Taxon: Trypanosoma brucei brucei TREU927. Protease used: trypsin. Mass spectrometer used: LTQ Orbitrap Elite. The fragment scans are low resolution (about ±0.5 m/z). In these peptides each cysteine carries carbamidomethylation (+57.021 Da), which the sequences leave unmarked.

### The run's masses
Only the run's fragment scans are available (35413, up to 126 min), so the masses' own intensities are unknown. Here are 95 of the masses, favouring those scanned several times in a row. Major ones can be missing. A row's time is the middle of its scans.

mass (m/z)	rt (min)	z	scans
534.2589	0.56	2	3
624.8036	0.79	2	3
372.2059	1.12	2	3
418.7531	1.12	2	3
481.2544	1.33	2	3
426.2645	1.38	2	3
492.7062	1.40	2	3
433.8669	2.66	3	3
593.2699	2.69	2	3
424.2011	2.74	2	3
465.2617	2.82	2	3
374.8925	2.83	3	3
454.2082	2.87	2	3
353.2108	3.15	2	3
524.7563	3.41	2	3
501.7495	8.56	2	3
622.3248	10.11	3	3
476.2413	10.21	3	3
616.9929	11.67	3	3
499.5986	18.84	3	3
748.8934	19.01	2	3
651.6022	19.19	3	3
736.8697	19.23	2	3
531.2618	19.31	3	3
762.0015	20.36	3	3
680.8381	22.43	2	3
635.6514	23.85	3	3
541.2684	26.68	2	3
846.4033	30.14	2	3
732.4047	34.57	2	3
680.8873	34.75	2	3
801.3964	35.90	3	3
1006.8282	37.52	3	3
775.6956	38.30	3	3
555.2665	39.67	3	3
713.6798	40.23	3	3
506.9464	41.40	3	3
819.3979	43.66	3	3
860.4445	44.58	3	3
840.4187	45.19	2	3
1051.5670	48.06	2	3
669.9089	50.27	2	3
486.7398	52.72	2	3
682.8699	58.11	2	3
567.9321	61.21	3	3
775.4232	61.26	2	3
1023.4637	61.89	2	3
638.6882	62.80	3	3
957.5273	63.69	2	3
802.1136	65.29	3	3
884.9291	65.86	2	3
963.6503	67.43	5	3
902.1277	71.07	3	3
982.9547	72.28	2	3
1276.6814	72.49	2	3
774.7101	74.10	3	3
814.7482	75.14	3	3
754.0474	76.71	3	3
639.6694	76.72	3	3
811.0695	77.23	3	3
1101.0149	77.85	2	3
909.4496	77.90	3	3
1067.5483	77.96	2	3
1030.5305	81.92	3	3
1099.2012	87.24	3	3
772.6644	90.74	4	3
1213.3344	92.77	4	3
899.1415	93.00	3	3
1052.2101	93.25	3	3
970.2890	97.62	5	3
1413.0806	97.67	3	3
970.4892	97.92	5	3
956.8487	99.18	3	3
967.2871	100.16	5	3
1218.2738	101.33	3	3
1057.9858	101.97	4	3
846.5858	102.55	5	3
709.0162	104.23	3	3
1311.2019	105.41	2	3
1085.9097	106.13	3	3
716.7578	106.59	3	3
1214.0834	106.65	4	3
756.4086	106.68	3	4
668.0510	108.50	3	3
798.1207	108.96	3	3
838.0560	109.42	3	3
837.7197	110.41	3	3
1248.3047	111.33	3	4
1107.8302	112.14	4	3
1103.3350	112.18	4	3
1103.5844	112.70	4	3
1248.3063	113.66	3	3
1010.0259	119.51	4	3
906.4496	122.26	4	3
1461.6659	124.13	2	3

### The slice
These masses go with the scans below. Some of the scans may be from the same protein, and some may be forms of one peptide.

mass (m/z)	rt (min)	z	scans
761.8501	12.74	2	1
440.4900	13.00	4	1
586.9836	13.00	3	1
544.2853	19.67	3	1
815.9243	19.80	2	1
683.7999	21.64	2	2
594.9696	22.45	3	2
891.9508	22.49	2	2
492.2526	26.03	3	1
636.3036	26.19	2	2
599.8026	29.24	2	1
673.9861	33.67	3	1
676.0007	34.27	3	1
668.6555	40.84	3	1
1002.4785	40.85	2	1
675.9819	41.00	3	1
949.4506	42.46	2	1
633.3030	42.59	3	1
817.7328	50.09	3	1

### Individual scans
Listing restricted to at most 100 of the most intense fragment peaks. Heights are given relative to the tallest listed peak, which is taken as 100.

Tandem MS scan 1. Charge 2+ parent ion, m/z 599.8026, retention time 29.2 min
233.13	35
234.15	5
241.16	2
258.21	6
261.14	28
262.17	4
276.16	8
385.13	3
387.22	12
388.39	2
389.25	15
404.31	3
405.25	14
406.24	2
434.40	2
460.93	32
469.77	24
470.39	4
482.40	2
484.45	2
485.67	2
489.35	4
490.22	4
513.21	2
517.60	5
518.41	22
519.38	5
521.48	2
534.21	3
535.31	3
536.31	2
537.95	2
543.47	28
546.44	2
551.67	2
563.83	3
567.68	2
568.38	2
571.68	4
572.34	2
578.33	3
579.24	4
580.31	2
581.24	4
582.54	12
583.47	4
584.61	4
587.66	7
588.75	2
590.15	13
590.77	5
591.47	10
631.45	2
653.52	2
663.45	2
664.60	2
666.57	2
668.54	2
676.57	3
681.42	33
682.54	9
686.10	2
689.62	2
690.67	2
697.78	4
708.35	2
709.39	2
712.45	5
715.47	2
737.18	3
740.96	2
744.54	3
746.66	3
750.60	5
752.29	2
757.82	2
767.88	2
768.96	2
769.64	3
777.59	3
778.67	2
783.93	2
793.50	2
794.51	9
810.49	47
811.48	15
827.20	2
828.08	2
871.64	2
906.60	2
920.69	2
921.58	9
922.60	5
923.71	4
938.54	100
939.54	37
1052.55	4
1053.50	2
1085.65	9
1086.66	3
Labelled peaks:
| m/z | ion |
|---|---|
| 233.13 | a2 |
| 258.21 | y2-H2O |
| 261.14 | b2 |
| 276.16 | y2 |
| 387.22 | y3-H2O |
| 388.39 | y3-H2O iso1 |
| 389.25 | b3 |
| 405.25 | y3 |
| 406.24 | y3 iso1 |
| 460.93 | y7-H2O++ |
| 469.77 | y7++ |
| 518.41 | y4 |
| 519.38 | y4 iso1 |
| 543.47 | y8++ |
| 681.42 | y5 |
| 682.54 | y5 iso1 |
| 794.51 | b6 |
| 810.49 | y6 |
| 811.48 | y6 iso1 |
| 921.58 | y7-NH3 |
| 922.60 | y7-NH3 iso1 |
| 938.54 | y7 |
| 939.54 | y7 iso1 |
| 1052.55 | b8 |
| 1053.50 | b8 iso1 |
| 1085.65 | y8 |
| 1086.66 | y8 iso1 |
Ranked matches:
1) IFQEYIEEK, probability 99%

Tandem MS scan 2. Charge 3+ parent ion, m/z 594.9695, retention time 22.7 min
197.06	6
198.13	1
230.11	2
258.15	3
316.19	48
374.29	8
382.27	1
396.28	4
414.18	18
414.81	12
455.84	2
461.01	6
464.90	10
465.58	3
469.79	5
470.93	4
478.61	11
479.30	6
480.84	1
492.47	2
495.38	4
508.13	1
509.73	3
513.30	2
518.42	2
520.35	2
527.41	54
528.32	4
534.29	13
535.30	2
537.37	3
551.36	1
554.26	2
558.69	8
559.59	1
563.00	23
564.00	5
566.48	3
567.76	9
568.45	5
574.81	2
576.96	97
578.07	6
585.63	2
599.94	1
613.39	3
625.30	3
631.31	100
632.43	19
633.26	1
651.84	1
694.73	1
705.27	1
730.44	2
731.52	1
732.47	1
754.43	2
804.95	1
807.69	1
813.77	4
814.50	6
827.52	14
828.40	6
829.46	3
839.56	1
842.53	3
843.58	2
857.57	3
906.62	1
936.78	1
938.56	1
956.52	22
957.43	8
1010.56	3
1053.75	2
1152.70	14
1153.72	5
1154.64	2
Labelled peaks:
| m/z | ion |
|---|---|
| 316.19 | y5++ |
| 374.29 | y3 |
| 414.18 | y7++ |
| 469.79 | b9-H2O++ |
| 478.61 | b9++ |
| 527.41 | b10++ |
| 534.29 | y4 |
| 535.30 | y4 iso1 |
| 567.76 | b11-H2O++ |
| 576.96 | b11++ |
| 631.31 | y5 |
| 632.43 | y5 iso1 |
| 827.52 | y7 |
| 828.40 | y7 iso1 |
| 842.53 | y15++ |
| 956.52 | b9 |
| 957.43 | b9 iso1 |
| 1053.75 | b10 |
| 1152.70 | b11 |
| 1153.72 | b11 iso1 |
Ranked matches:
1) VGYTHPSTLPVPCAQR, probability 99%

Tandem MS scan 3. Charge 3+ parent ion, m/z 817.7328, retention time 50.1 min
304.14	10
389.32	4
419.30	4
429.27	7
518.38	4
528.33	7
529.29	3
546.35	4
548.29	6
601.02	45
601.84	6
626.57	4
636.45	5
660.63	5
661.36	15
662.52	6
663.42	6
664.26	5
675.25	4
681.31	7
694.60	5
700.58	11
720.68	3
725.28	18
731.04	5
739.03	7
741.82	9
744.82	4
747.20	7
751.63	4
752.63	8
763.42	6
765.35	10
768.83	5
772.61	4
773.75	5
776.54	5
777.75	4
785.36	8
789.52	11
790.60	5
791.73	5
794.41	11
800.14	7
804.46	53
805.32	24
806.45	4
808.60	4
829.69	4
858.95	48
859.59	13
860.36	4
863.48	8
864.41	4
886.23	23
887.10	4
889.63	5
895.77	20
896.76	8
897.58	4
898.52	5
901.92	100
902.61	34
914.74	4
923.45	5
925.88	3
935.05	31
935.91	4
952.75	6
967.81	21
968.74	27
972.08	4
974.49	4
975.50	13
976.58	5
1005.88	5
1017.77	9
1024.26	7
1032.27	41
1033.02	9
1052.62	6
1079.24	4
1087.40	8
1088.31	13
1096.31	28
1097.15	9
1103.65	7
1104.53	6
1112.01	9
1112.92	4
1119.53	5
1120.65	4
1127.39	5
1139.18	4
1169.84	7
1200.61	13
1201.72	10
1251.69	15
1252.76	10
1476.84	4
Compared with scan 1, the neutral mass is about 1252.59 Da heavier. The peaks in common include that scan's b3, b6 and b8. Shifted by that mass, divided by the ion's charge: that scan's y7++ to 1096.31 (y18++ here).
Labelled peaks:
| m/z | ion |
|---|---|
| 304.14 | y2 |
| 389.32 | b3 |
| 419.30 | y3 |
| 518.38 | b4 |
| 548.29 | y4 |
| 601.02 | y10++ |
| 636.45 | y11++ |
| 661.36 | y5 |
| 662.52 | y5 iso1 |
| 681.31 | b5 |
| 700.58 | y12++ |
| 739.03 | b13++ |
| 765.35 | y13++ |
| 789.52 | y6 |
| 790.60 | y6 iso1 |
| 794.41 | b6 |
| 886.23 | y15++ |
| 895.77 | b15++ |
| 923.45 | b7 |
| 967.81 | y16++ |
| 975.50 | y7 |
| 976.58 | y7 iso1 |
| 1032.27 | y17++ |
| 1052.62 | b8 |
| 1096.31 | y18++ |
| 1103.65 | y9 |
| 1104.53 | y9 iso1 |
| 1139.18 | b19++ |
| 1200.61 | y10 |
| 1201.72 | y10 iso1 |
| 1251.69 | b10 |
| 1252.76 | b10 iso1 |
| 1476.84 | b13 |
Ranked matches:
1) IFQEYIEEKAPGAWQLEDER, probability 99%

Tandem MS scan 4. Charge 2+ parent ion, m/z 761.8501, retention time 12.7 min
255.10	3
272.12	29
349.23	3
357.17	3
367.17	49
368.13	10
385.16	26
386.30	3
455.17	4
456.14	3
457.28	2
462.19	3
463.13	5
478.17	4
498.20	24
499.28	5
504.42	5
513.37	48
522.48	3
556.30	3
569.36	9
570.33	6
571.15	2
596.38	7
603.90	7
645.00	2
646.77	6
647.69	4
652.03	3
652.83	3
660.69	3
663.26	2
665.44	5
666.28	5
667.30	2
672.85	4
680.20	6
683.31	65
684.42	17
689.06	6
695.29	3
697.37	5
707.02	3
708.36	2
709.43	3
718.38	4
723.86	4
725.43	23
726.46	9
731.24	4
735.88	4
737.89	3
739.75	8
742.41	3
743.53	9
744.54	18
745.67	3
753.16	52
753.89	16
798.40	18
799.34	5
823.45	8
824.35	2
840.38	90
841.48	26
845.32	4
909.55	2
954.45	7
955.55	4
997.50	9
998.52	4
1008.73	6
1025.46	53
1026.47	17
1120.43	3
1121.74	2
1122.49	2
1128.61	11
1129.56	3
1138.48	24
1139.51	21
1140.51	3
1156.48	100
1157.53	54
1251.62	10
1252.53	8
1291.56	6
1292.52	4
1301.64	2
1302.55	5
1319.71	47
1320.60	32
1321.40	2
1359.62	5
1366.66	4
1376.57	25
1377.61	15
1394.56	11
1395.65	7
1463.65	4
Labelled peaks:
| m/z | ion |
|---|---|
| 255.10 | b2-NH3 |
| 272.12 | b2 |
| 349.23 | y3-H2O |
| 357.17 | a3 |
| 367.17 | y3 |
| 385.16 | b3 |
| 386.30 | b3 iso1 |
| 498.20 | y4 |
| 499.28 | y4 iso1 |
| 513.37 | b9++ |
| 569.36 | y5 |
| 596.38 | b5 |
| 666.28 | y6-NH3 |
| 667.30 | y6-NH3 iso1 |
| 683.31 | y6 |
| 684.42 | y6 iso1 |
| 697.37 | a6 |
| 708.36 | b6-NH3 |
| 725.43 | b6 |
| 726.46 | b6 iso1 |
| 753.16 | precursor-H2O++ |
| 798.40 | y7 |
| 799.34 | y7 iso1 |
| 823.45 | b7-NH3 |
| 824.35 | b7-NH3 iso1 |
| 840.38 | b7 |
| 841.48 | b7 iso1 |
| 954.45 | b8 |
| 955.55 | b8 iso1 |
| 997.50 | a9 |
| 1025.46 | b9 |
| 1026.47 | b9 iso1 |
| 1120.43 | y10-H2O |
| 1138.48 | y10 |
| 1156.48 | b10 |
| 1157.53 | b10 iso1 |
| 1251.62 | y11 |
| 1252.53 | y11 iso1 |
| 1291.56 | a11 |
| 1301.64 | b11-H2O |
| 1302.55 | b11-NH3 |
| 1319.71 | b11 |
| 1320.60 | b11 iso1 |
| 1359.62 | b12-NH3 |
| 1366.66 | y12 |
| 1376.57 | b12 |
| 1377.61 | b12 iso1 |
Ranked matches:
1) RDIPNEDNAMYGK, probability 99%

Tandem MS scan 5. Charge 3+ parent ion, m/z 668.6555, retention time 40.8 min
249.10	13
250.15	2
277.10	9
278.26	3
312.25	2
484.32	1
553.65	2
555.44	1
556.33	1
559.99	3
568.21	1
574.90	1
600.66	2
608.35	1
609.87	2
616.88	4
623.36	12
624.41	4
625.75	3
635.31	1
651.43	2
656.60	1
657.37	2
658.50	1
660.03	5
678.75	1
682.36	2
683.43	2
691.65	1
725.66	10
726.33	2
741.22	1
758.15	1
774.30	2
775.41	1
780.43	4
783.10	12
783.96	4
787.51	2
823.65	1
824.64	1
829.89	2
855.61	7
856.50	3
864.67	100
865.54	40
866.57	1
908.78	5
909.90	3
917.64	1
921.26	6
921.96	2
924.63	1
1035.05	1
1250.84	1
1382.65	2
Labelled peaks:
| m/z | ion |
|---|---|
| 249.10 | a2 |
| 277.10 | b2 |
| 312.25 | y5++ |
| 559.99 | y10++ |
| 623.36 | y5 |
| 624.41 | y5 iso1 |
| 625.75 | b11-H2O++ |
| 660.03 | y12++ |
| 725.66 | y13++ |
| 783.10 | y14++ |
| 855.61 | y15-H2O++ |
| 864.67 | y15++ |
| 921.26 | y16++ |
Ranked matches:
1) YLYDMTVHGTSLPSTYR, probability 99%

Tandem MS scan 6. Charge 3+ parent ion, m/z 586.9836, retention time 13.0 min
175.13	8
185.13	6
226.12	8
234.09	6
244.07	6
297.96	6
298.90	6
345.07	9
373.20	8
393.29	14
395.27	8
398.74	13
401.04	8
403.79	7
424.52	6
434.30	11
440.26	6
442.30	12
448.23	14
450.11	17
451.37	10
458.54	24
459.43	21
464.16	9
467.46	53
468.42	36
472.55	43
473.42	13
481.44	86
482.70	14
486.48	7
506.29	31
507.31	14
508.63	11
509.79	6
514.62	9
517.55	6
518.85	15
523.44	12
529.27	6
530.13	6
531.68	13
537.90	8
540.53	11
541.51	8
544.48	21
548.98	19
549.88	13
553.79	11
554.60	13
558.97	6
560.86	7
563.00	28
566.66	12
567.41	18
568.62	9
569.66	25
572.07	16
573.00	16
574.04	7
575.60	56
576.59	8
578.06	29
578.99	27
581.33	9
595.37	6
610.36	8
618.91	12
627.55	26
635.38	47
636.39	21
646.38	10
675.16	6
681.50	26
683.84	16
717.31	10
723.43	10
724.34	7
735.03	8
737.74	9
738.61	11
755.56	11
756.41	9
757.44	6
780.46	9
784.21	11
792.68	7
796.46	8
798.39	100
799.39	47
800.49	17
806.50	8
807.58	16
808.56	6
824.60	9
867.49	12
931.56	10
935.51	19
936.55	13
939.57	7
Labelled peaks:
| m/z | ion |
|---|---|
| 175.13 | y1 |
| 393.29 | y3 |
| 472.55 | b8-H2O++ |
| 481.44 | b8++ |
| 506.29 | y4 |
| 507.31 | y4 iso1 |
| 518.85 | y8++ |
| 563.00 | b9++ |
| 575.60 | y9++ |
| 627.55 | b10++ |
| 635.38 | y5 |
| 636.39 | y5 iso1 |
| 681.50 | y11++ |
| 683.84 | b11++ |
| 723.43 | b6 |
| 798.39 | y6 |
| 799.39 | y6 iso1 |
| 806.50 | b7-H2O |
| 824.60 | b7 |
| 935.51 | y7 |
| 936.55 | y7 iso1 |
Ranked matches:
1) KRLPNNTHYELFAR, probability 99%

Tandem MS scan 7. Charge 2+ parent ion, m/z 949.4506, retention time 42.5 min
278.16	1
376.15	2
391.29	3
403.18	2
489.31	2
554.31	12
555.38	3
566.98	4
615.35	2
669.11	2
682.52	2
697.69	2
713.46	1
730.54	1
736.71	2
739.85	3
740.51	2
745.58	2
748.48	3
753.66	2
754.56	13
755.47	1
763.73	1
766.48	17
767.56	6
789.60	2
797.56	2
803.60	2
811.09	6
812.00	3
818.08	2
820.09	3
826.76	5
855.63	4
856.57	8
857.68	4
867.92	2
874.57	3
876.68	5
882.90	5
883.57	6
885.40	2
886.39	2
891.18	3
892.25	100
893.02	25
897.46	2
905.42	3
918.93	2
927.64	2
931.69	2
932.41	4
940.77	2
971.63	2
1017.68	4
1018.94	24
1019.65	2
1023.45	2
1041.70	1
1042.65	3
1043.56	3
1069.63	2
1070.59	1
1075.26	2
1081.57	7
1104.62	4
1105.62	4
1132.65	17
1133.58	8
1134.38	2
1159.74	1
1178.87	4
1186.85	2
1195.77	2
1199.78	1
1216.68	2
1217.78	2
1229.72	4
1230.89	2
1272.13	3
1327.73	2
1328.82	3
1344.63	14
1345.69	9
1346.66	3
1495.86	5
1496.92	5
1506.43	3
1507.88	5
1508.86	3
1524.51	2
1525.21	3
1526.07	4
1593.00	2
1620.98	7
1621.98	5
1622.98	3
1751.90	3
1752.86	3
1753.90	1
Labelled peaks:
| m/z | ion |
|---|---|
| 391.29 | y3 |
| 403.18 | b3 |
| 554.31 | y4 |
| 555.38 | y4 iso1 |
| 754.56 | b13++ |
| 766.48 | y6 |
| 767.56 | y6 iso1 |
| 826.76 | y14++ |
| 892.25 | y15++ |
| 905.42 | b8 |
| 1019.65 | b9 |
| 1132.65 | b10 |
| 1133.58 | b10 iso1 |
| 1178.87 | y10 |
| 1229.72 | b11 |
| 1230.89 | b11 iso1 |
| 1327.73 | b12-NH3 |
| 1344.63 | b12 |
| 1345.69 | b12 iso1 |
| 1495.86 | y13 |
| 1496.92 | y13 iso1 |
| 1507.88 | b13 |
| 1508.86 | b13 iso1 |
| 1620.98 | b14 |
| 1621.98 | b14 iso1 |
| 1751.90 | b15 |
| 1752.86 | b15 iso1 |
Ranked matches:
1) DMRPGYGQNLPDYIMK, probability 99%

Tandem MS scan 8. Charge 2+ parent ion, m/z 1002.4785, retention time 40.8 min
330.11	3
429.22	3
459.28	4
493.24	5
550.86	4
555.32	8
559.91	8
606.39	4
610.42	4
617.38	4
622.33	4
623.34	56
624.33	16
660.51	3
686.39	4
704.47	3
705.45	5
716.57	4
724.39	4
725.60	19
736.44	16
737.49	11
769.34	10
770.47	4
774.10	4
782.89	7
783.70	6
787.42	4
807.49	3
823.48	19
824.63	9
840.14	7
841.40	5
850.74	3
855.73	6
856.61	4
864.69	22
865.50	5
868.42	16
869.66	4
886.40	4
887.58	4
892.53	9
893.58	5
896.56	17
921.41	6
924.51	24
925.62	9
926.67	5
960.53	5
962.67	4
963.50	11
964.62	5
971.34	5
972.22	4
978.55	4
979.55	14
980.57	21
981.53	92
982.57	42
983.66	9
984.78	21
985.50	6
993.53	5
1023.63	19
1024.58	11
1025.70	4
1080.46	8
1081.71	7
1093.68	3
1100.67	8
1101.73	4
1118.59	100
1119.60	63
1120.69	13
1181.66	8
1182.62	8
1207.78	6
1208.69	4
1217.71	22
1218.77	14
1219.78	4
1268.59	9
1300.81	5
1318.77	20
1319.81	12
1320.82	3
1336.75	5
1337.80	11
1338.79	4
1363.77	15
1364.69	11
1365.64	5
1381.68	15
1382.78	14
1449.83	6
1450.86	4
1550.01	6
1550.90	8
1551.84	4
Same neutral mass as scan 5, in a different charge state and at about the same time. The peaks in common include scan 5's y5, y10++, y13++, y14++ and y15++.
Labelled peaks:
| m/z | ion |
|---|---|
| 555.32 | b4 |
| 559.91 | y10++ |
| 606.39 | y5-NH3 |
| 623.34 | y5 |
| 624.33 | y5 iso1 |
| 686.39 | b5 |
| 725.60 | y13++ |
| 736.44 | y6 |
| 769.34 | b6-H2O |
| 770.47 | b6-H2O iso1 |
| 782.89 | y14++ |
| 787.42 | b6 |
| 823.48 | y7 |
| 824.63 | y7 iso1 |
| 864.69 | y15++ |
| 868.42 | b7-H2O |
| 886.40 | b7 |
| 924.51 | y8 |
| 925.62 | y8 iso1 |
| 963.50 | y9-H2O |
| 964.62 | y9-H2O iso1 |
| 981.53 | y9 |
| 982.57 | y9 iso1 |
| 993.53 | precursor-H2O++ |
| 1023.63 | b8 |
| 1024.58 | b8 iso1 |
| 1080.46 | b9 |
| 1100.67 | y10-H2O |
| 1101.73 | y10-H2O iso1 |
| 1118.59 | y10 |
| 1119.60 | y10 iso1 |
| 1181.66 | b10 |
| 1217.71 | y11 |
| 1218.77 | y11 iso1 |
| 1268.59 | b11 |
| 1318.77 | y12 |
| 1319.81 | y12 iso1 |
| 1381.68 | b12 |
| 1382.78 | b12 iso1 |
| 1449.83 | y13 |
| 1450.86 | y13 iso1 |
Ranked matches:
1) YLYDMTVHGTSLPSTYR, probability 99%

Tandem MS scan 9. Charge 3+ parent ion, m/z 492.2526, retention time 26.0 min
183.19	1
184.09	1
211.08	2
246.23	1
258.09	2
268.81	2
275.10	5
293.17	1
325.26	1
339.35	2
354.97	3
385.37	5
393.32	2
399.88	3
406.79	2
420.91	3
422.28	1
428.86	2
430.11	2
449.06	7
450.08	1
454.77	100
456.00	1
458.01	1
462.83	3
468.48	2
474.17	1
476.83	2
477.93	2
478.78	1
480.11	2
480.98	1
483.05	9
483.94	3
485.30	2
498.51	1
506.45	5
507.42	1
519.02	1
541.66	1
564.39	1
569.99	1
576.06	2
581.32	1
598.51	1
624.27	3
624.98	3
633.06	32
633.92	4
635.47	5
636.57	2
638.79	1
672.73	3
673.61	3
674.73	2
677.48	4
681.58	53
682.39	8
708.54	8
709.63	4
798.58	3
Against scan 6, this peptide measures about 284.19 Da lighter. Shared peaks include that scan's y3, y4, y5, y6, y9++ and y11++. Shifted by that mass, divided by the ion's charge: that scan's b9++ to 420.91 (b7++ here).
Labelled peaks:
| m/z | ion |
|---|---|
| 393.32 | y3 |
| 399.88 | y6++ |
| 420.91 | b7++ |
| 454.77 | y11+++ |
| 506.45 | y4 |
| 507.42 | y4 iso1 |
| 576.06 | y9++ |
| 633.06 | y10++ |
| 635.47 | y5 |
| 636.57 | y5 iso1 |
| 677.48 | b6 |
| 681.58 | y11++ |
| 798.58 | y6 |
Ranked matches:
1) LPNNTHYELFAR, probability 99%

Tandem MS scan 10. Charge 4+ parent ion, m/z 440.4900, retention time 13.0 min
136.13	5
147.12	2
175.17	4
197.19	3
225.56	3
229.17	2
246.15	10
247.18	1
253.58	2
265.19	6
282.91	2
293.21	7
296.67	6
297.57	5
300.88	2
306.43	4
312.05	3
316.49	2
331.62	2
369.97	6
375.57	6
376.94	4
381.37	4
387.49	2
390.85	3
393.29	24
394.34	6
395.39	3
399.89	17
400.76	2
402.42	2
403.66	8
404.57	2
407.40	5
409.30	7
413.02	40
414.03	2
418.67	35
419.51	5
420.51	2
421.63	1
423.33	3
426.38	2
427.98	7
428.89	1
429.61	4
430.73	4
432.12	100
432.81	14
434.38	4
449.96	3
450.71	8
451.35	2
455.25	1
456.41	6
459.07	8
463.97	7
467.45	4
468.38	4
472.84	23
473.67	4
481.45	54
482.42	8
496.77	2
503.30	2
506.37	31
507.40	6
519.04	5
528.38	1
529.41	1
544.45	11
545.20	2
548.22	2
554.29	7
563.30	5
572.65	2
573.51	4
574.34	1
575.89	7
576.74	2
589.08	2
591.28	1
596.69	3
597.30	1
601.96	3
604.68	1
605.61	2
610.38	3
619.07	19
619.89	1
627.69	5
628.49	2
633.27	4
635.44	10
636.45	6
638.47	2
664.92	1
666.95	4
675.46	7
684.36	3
Same neutral mass as scan 6, at another charge and at about the same time. Shared peaks include that scan's b8++, y1, y3, y4 and y5.
Labelled peaks:
| m/z | ion |
|---|---|
| 136.13 | immonium Y |
| 175.17 | y1 |
| 246.15 | y2 |
| 393.29 | y3 |
| 394.34 | y3 iso1 |
| 399.89 | y6++ |
| 413.02 | b7++ |
| 418.67 | b10+++ |
| 481.45 | b8++ |
| 506.37 | y4 |
| 507.40 | y4 iso1 |
| 544.45 | y13+++ |
| 635.44 | y5 |
Ranked matches:
1) KRLPNNTHYELFAR, probability 99%

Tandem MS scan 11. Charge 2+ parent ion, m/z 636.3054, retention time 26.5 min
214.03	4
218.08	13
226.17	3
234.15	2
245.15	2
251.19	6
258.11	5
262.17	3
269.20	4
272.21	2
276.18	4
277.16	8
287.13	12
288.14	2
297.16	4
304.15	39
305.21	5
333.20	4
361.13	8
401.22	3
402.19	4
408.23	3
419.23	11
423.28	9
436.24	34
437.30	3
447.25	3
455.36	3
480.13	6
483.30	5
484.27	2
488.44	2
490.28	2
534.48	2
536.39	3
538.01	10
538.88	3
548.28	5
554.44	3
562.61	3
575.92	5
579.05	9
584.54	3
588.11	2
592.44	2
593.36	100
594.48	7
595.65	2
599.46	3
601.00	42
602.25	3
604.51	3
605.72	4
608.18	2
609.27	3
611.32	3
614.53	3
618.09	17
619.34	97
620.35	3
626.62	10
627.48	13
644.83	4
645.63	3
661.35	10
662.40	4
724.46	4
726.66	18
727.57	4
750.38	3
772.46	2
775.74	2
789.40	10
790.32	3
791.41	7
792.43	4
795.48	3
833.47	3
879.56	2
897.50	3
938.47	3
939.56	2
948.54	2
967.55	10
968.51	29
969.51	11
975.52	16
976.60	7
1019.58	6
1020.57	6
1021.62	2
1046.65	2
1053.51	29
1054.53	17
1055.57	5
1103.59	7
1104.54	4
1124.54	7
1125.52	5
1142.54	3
Compared with scan 3, this peptide measures about 1179.58 Da lighter. Shared peaks include that scan's y2, y3, y4, y5, y6, y7, y9 and y10++. Shifted by that mass: scan 3's b13 to 297.16 (b4 here).
Labelled peaks:
| m/z | ion |
|---|---|
| 226.17 | b3 |
| 269.20 | a4 |
| 287.13 | y2-NH3 |
| 297.16 | b4 |
| 304.15 | y2 |
| 401.22 | y3-H2O |
| 402.19 | y3-NH3 |
| 419.23 | y3 |
| 483.30 | b5 |
| 548.28 | y4 |
| 593.36 | b6-H2O |
| 594.48 | b6-H2O iso1 |
| 601.00 | y10++ |
| 611.32 | b6 |
| 627.48 | precursor-H2O++ |
| 661.35 | y5 |
| 662.40 | y5 iso1 |
| 724.46 | b7 |
| 789.40 | y6 |
| 790.32 | y6 iso1 |
| 968.51 | b9 |
| 969.51 | b9 iso1 |
| 975.52 | y7 |
| 976.60 | y7 iso1 |
| 1103.59 | y9 |
| 1104.54 | y9 iso1 |
Ranked matches:
1) APGAWQLEDER, probability 99%

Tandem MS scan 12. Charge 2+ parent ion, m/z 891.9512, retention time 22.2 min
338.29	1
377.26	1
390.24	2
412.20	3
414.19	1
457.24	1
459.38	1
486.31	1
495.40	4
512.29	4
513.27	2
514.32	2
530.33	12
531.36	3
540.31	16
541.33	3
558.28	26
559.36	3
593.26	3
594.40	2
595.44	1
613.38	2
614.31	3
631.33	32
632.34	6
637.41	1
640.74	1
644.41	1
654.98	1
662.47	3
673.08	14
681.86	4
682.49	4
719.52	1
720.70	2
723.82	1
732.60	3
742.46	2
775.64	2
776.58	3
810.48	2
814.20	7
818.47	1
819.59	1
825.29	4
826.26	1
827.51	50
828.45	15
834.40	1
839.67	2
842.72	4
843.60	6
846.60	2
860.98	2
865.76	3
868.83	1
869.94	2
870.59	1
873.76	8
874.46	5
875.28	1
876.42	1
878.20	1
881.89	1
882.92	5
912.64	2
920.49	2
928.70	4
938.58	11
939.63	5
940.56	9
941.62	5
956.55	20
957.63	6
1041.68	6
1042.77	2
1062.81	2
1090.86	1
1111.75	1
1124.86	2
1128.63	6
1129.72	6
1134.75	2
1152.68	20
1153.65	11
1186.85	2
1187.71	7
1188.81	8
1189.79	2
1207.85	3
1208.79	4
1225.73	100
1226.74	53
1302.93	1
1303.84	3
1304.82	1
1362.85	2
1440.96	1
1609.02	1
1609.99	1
Same neutral mass as scan 2, in a different charge state and at about the same time. The peaks in common include that scan's b9, b11, y5, y7 and y15++.
Labelled peaks:
| m/z | ion |
|---|---|
| 530.33 | a5 |
| 540.31 | b5-H2O |
| 558.28 | b5 |
| 559.36 | b5 iso1 |
| 614.31 | y5-NH3 |
| 631.33 | y5 |
| 632.34 | y5 iso1 |
| 673.08 | y12-H2O++ |
| 681.86 | y12++ |
| 732.60 | y13++ |
| 742.46 | b7 |
| 814.20 | y14++ |
| 827.51 | y7 |
| 828.45 | y7 iso1 |
| 842.72 | y15++ |
| 843.60 | b8 |
| 938.58 | b9-H2O |
| 939.63 | b9-H2O iso1 |
| 940.56 | y8 |
| 941.62 | y8 iso1 |
| 956.55 | b9 |
| 957.63 | b9 iso1 |
| 1041.68 | y9 |
| 1042.77 | y9 iso1 |
| 1128.63 | y10 |
| 1152.68 | b11 |
| 1153.65 | b11 iso1 |
| 1225.73 | y11 |
| 1226.74 | y11 iso1 |
Ranked matches:
1) VGYTHPSTLPVPCAQR, probability 99%

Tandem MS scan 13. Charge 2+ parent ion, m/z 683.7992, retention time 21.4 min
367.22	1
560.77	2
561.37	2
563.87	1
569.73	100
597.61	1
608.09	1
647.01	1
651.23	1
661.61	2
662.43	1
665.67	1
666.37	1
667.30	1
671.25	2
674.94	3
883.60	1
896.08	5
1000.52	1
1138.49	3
Labelled peaks:
| m/z | ion |
|---|---|
| 674.94 | precursor-H2O++ |
| 1000.52 | b9 |
| 1138.49 | y10 |
Ranked matches:
1) DIPNEDNAMYGK, probability 90%

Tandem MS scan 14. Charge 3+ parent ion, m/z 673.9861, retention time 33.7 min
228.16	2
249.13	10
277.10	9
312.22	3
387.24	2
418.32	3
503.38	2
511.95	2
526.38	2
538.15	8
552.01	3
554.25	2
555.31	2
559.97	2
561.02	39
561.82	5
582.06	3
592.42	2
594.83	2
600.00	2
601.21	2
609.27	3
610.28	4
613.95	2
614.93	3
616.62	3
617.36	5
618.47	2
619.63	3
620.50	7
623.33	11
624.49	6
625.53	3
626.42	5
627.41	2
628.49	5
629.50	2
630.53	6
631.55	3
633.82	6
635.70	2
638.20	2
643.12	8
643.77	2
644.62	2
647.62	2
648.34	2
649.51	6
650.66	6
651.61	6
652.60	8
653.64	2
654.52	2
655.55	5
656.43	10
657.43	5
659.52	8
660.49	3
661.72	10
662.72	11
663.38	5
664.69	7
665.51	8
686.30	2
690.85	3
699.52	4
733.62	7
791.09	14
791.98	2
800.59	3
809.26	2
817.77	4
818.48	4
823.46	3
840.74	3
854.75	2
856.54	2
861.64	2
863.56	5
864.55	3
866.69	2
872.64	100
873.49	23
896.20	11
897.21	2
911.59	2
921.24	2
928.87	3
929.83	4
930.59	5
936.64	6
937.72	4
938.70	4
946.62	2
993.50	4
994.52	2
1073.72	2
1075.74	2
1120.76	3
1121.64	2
Relative to scan 5, the neutral mass is about 15.99 Da heavier. Shared peaks include that scan's b2 and y5. Moved by the same mass, divided by the ion's charge: scan 5's y14++ to 791.09, y15++ to 872.64.
Labelled peaks:
| m/z | ion |
|---|---|
| 249.13 | a2 |
| 277.10 | b2 |
| 526.38 | y4 |
| 623.33 | y5 |
| 643.12 | b11++ |
| 791.09 | y14++ |
| 823.46 | y7 |
| 872.64 | y15++ |
Ranked matches:
1) YLYDM[+15.9949]TVHGTSLPSTYR, probability 99%

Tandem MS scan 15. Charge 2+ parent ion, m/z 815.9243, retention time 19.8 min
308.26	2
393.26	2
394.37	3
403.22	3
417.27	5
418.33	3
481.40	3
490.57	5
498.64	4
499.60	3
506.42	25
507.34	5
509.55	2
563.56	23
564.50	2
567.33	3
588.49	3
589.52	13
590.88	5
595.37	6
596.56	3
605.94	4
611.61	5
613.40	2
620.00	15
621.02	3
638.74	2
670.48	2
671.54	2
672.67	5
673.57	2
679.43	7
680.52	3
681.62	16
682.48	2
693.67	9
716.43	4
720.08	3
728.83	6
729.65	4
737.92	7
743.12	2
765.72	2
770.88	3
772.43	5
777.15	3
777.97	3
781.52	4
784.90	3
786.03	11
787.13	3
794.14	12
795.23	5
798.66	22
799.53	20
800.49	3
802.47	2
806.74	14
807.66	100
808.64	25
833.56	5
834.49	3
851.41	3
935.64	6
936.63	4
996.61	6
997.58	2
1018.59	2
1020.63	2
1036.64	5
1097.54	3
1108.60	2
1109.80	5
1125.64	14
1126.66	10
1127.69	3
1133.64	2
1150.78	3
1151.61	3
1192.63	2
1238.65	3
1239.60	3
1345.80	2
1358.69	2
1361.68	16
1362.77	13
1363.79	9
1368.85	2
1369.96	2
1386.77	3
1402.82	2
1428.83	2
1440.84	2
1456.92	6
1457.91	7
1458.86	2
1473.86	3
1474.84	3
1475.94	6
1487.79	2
Compared with scan 6, the neutral mass is about 128.09 Da lighter. Shared peaks include that scan's y3, y4, y6, y7 and y11++. Moved by the same mass, divided by the ion's charge: that scan's b6 to 595.37 (b5 here), b10++ to 563.56 (b9++ here), b11++ to 620.00 (b10++ here).
Labelled peaks:
| m/z | ion |
|---|---|
| 393.26 | y3 |
| 481.40 | b4 |
| 506.42 | y4 |
| 507.34 | y4 iso1 |
| 563.56 | b9++ |
| 595.37 | b5 |
| 596.56 | b5 iso1 |
| 620.00 | b10++ |
| 679.43 | b6-NH3 |
| 680.52 | b6-NH3 iso1 |
| 681.62 | y11++ |
| 693.67 | b11++ |
| 781.52 | y6-NH3 |
| 798.66 | y6 |
| 806.74 | precursor-H2O++ |
| 833.56 | b7 |
| 834.49 | b7 iso1 |
| 935.64 | y7 |
| 936.63 | y7 iso1 |
| 996.61 | b8 |
| 997.58 | b8 iso1 |
| 1018.59 | y8-H2O |
| 1036.64 | y8 |
| 1108.60 | b9-NH3 |
| 1125.64 | b9 |
| 1126.66 | b9 iso1 |
| 1133.64 | y9-NH3 |
| 1150.78 | y9 |
| 1238.65 | b10 |
| 1239.60 | b10 iso1 |
| 1361.68 | y11 |
| 1362.77 | y11 iso1 |
| 1368.85 | b11-NH3 |
| 1369.96 | b11-NH3 iso1 |
| 1457.91 | y12-NH3 |
| 1458.86 | y12-NH3 iso1 |
| 1474.84 | y12 |
Ranked matches:
1) RLPNNTHYELFAR, probability 99%

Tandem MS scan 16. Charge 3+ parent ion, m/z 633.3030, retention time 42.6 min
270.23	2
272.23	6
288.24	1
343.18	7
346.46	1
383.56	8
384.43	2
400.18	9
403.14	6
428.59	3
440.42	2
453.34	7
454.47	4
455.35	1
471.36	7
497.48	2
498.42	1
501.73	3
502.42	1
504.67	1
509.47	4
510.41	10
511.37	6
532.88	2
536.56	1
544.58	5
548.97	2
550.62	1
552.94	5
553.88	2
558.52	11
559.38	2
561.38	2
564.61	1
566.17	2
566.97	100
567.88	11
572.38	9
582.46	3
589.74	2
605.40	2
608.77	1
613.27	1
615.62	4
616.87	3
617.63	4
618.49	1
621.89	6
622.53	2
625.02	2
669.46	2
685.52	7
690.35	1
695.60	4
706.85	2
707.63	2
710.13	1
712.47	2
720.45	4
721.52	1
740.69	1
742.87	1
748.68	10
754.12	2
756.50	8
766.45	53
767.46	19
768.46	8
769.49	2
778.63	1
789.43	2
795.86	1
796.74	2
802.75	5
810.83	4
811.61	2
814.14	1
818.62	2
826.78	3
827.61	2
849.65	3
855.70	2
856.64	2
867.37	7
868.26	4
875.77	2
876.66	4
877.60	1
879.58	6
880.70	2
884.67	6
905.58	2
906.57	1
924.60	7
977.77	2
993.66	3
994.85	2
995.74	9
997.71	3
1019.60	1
The same neutral mass as scan 7, at another charge and at about the same time. Shared peaks include scan 7's b3, b8 and y6.
Labelled peaks:
| m/z | ion |
|---|---|
| 403.14 | b3 |
| 510.41 | b9++ |
| 566.97 | b10++ |
| 720.45 | b6 |
| 721.52 | b6 iso1 |
| 748.68 | y13++ |
| 766.45 | y6 |
| 767.46 | y6 iso1 |
| 879.58 | y7 |
| 880.70 | y7 iso1 |
| 905.58 | b8 |
| 906.57 | b8 iso1 |
| 993.66 | y8 |
| 994.85 | y8 iso1 |
Ranked matches:
1) DMRPGYGQNLPDYIMK, probability 99%

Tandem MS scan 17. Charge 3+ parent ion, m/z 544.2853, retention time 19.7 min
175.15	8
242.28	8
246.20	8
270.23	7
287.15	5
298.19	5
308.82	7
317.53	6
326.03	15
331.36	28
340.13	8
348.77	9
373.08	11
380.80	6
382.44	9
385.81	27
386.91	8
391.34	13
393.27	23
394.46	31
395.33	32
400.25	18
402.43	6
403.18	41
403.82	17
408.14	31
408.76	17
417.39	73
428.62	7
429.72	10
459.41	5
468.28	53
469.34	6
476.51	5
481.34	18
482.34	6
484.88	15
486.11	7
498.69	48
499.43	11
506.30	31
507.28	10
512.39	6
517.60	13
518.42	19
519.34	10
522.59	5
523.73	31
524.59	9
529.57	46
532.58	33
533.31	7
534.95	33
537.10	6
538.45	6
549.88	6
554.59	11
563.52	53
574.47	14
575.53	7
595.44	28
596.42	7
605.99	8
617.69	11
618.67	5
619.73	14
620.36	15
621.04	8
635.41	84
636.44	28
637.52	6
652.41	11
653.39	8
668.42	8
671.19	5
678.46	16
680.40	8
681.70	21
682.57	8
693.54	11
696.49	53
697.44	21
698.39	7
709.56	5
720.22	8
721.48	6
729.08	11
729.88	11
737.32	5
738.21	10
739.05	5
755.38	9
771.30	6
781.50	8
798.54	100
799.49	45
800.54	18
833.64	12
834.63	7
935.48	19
The same neutral mass as scan 15, in a different charge state and at about the same time. Shared peaks include scan 15's b7, b9++, b11++, y3, y4, y6, y7 and y11++.
Labelled peaks:
| m/z | ion |
|---|---|
| 175.15 | y1 |
| 242.28 | a2 |
| 246.20 | y2 |
| 270.23 | b2 |
| 298.19 | b5++ |
| 348.77 | b6++ |
| 393.27 | y3 |
| 417.39 | b7++ |
| 468.28 | y7++ |
| 481.34 | b4 |
| 482.34 | b4 iso1 |
| 498.69 | b8++ |
| 506.30 | y4 |
| 507.28 | y4 iso1 |
| 563.52 | b9++ |
| 595.44 | b5 |
| 596.42 | b5 iso1 |
| 635.41 | y5 |
| 636.44 | y5 iso1 |
| 678.46 | b6-H2O |
| 681.70 | y11++ |
| 693.54 | b11++ |
| 696.49 | b6 |
| 697.44 | b6 iso1 |
| 729.08 | b12++ or y12-H2O++ |
| 738.21 | y12++ |
| 781.50 | y6-NH3 |
| 798.54 | y6 |
| 799.49 | y6 iso1 |
| 833.64 | b7 |
| 834.63 | b7 iso1 |
| 935.48 | y7 |
Ranked matches:
1) RLPNNTHYELFAR, probability 99%

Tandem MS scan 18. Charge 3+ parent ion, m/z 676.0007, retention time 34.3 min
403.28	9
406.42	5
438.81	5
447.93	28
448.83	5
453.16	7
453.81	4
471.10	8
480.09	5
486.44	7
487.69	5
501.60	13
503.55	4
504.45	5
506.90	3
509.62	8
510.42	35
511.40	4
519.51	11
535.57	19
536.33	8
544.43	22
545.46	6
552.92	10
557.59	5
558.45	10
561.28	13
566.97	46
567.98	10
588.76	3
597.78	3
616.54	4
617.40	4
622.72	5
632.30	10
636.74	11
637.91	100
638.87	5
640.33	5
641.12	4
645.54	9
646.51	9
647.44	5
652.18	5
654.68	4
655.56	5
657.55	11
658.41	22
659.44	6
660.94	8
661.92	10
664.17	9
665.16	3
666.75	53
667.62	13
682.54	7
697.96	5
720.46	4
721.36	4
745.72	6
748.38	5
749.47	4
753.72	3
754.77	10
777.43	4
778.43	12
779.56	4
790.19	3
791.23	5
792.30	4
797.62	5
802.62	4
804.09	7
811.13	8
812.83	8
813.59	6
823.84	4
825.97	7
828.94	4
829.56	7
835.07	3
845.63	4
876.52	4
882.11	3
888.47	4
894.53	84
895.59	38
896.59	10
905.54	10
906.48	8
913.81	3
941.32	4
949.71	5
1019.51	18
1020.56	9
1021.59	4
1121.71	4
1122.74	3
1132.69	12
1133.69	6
Compared with scan 16, this peptide measures about 128.09 Da heavier. Shared peaks include that scan's b3, b6, b8, b9++ and b10++. Moved by the same mass: that scan's y6 to 894.53 (y7 here), y8 to 1121.71 (y9 here).
Labelled peaks:
| m/z | ion |
|---|---|
| 403.28 | b3 |
| 406.42 | y3 |
| 447.93 | y7++ |
| 510.42 | b9++ |
| 519.51 | y4 |
| 566.97 | b10++ |
| 637.91 | y16+++ |
| 664.17 | b12-H2O++ |
| 682.54 | y5 |
| 720.46 | b6 |
| 777.43 | b7 |
| 797.62 | y6 |
| 811.13 | b14++ |
| 894.53 | y7 |
| 895.59 | y7 iso1 |
| 905.54 | b8 |
| 1019.51 | b9 |
| 1020.56 | b9 iso1 |
| 1121.71 | y9 |
| 1122.74 | y9 iso1 |
| 1132.69 | b10 |
| 1133.69 | b10 iso1 |
Ranked matches:
1) DMRPGYGQNLPDYIMKK, probability 99%

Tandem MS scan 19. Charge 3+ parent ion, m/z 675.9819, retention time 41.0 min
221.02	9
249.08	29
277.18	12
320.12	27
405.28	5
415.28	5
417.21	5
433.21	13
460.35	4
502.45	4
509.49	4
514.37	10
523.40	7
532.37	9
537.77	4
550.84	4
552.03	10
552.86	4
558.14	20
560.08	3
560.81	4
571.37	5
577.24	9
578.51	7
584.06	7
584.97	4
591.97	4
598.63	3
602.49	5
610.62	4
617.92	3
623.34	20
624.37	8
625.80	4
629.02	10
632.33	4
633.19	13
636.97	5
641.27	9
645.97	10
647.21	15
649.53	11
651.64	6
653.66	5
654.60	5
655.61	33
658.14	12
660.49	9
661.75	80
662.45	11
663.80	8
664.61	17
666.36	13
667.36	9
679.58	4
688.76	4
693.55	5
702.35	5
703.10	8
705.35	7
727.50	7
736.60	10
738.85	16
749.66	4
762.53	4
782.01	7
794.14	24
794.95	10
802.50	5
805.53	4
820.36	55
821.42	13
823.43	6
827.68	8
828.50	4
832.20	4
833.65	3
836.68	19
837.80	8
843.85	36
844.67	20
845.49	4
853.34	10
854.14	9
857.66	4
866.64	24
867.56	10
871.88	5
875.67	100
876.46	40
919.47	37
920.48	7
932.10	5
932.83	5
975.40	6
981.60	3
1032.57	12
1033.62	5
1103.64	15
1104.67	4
Relative to scan 5, this peptide measures about 21.98 Da heavier. Shared peaks include scan 5's b2 and y5. Shifted by that mass, divided by the ion's charge: scan 5's y14++ to 794.14, y15++ to 875.67, y16++ to 932.10.
Labelled peaks:
| m/z | ion |
|---|---|
| 249.08 | a2 |
| 277.18 | b2 |
| 320.12 | y2-H2O |
| 514.37 | b8-H2O++ |
| 552.03 | b9++ |
| 577.24 | b4 |
| 623.34 | y5 |
| 624.37 | y5 iso1 |
| 645.97 | b11++ |
| 702.35 | b12++ |
| 736.60 | y6 |
| 794.14 | y14++ |
| 823.43 | y7 |
| 875.67 | y15++ |
| 932.10 | y16++ |
| 981.60 | y9 |
Ranked matches:
1) YLYDMTVHGTSLPSTYR, carrying a sodium ion in place of a proton (+21.982 Da) at an undetermined site, probability 90%

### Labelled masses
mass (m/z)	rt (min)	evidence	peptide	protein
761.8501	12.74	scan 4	RDIPNEDNAMYGK	Tb03.27F10.720
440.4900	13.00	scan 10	KRLPNNTHYELFAR	Tb03.27F10.720
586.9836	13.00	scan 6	KRLPNNTHYELFAR	Tb03.27F10.720
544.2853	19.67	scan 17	RLPNNTHYELFAR	Tb03.27F10.720
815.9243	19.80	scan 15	RLPNNTHYELFAR	Tb03.27F10.720
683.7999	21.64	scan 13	DIPNEDNAMYGK	Tb03.27F10.720
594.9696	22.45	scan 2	VGYTHPSTLPVPCAQR	Tb03.27F10.720
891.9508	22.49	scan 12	VGYTHPSTLPVPCAQR	Tb03.27F10.720
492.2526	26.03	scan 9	LPNNTHYELFAR	Tb03.27F10.720
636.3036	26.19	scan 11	APGAWQLEDER	Tb03.27F10.720
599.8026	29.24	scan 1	IFQEYIEEK	Tb03.27F10.720
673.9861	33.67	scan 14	YLYDM[+15.9949]TVHGTSLPSTYR	Tb03.27F10.720
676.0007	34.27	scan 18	DMRPGYGQNLPDYIMKK	Tb03.27F10.720
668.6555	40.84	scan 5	YLYDMTVHGTSLPSTYR	Tb03.27F10.720
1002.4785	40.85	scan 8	YLYDMTVHGTSLPSTYR	Tb03.27F10.720
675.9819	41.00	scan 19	YLYDMTVHGTSLPSTYR with a sodium ion in place of a proton (+21.982 Da); the site is not settled	Tb03.27F10.720
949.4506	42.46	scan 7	DMRPGYGQNLPDYIMK	Tb03.27F10.720
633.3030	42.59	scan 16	DMRPGYGQNLPDYIMK	Tb03.27F10.720
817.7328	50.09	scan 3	IFQEYIEEKAPGAWQLEDER	Tb03.27F10.720

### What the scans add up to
- Scans 1, 2, 3, 4, 5, 6, 7, 8, 9, 10, 11, 12, 13, 14, 15, 16, 17, 18 and 19: 12 peptides of Uncharacterized protein (Tb03.27F10.720, Q57WW0). These scans cover residues 15-30, 40-59 and 75-134 of its 181 residues.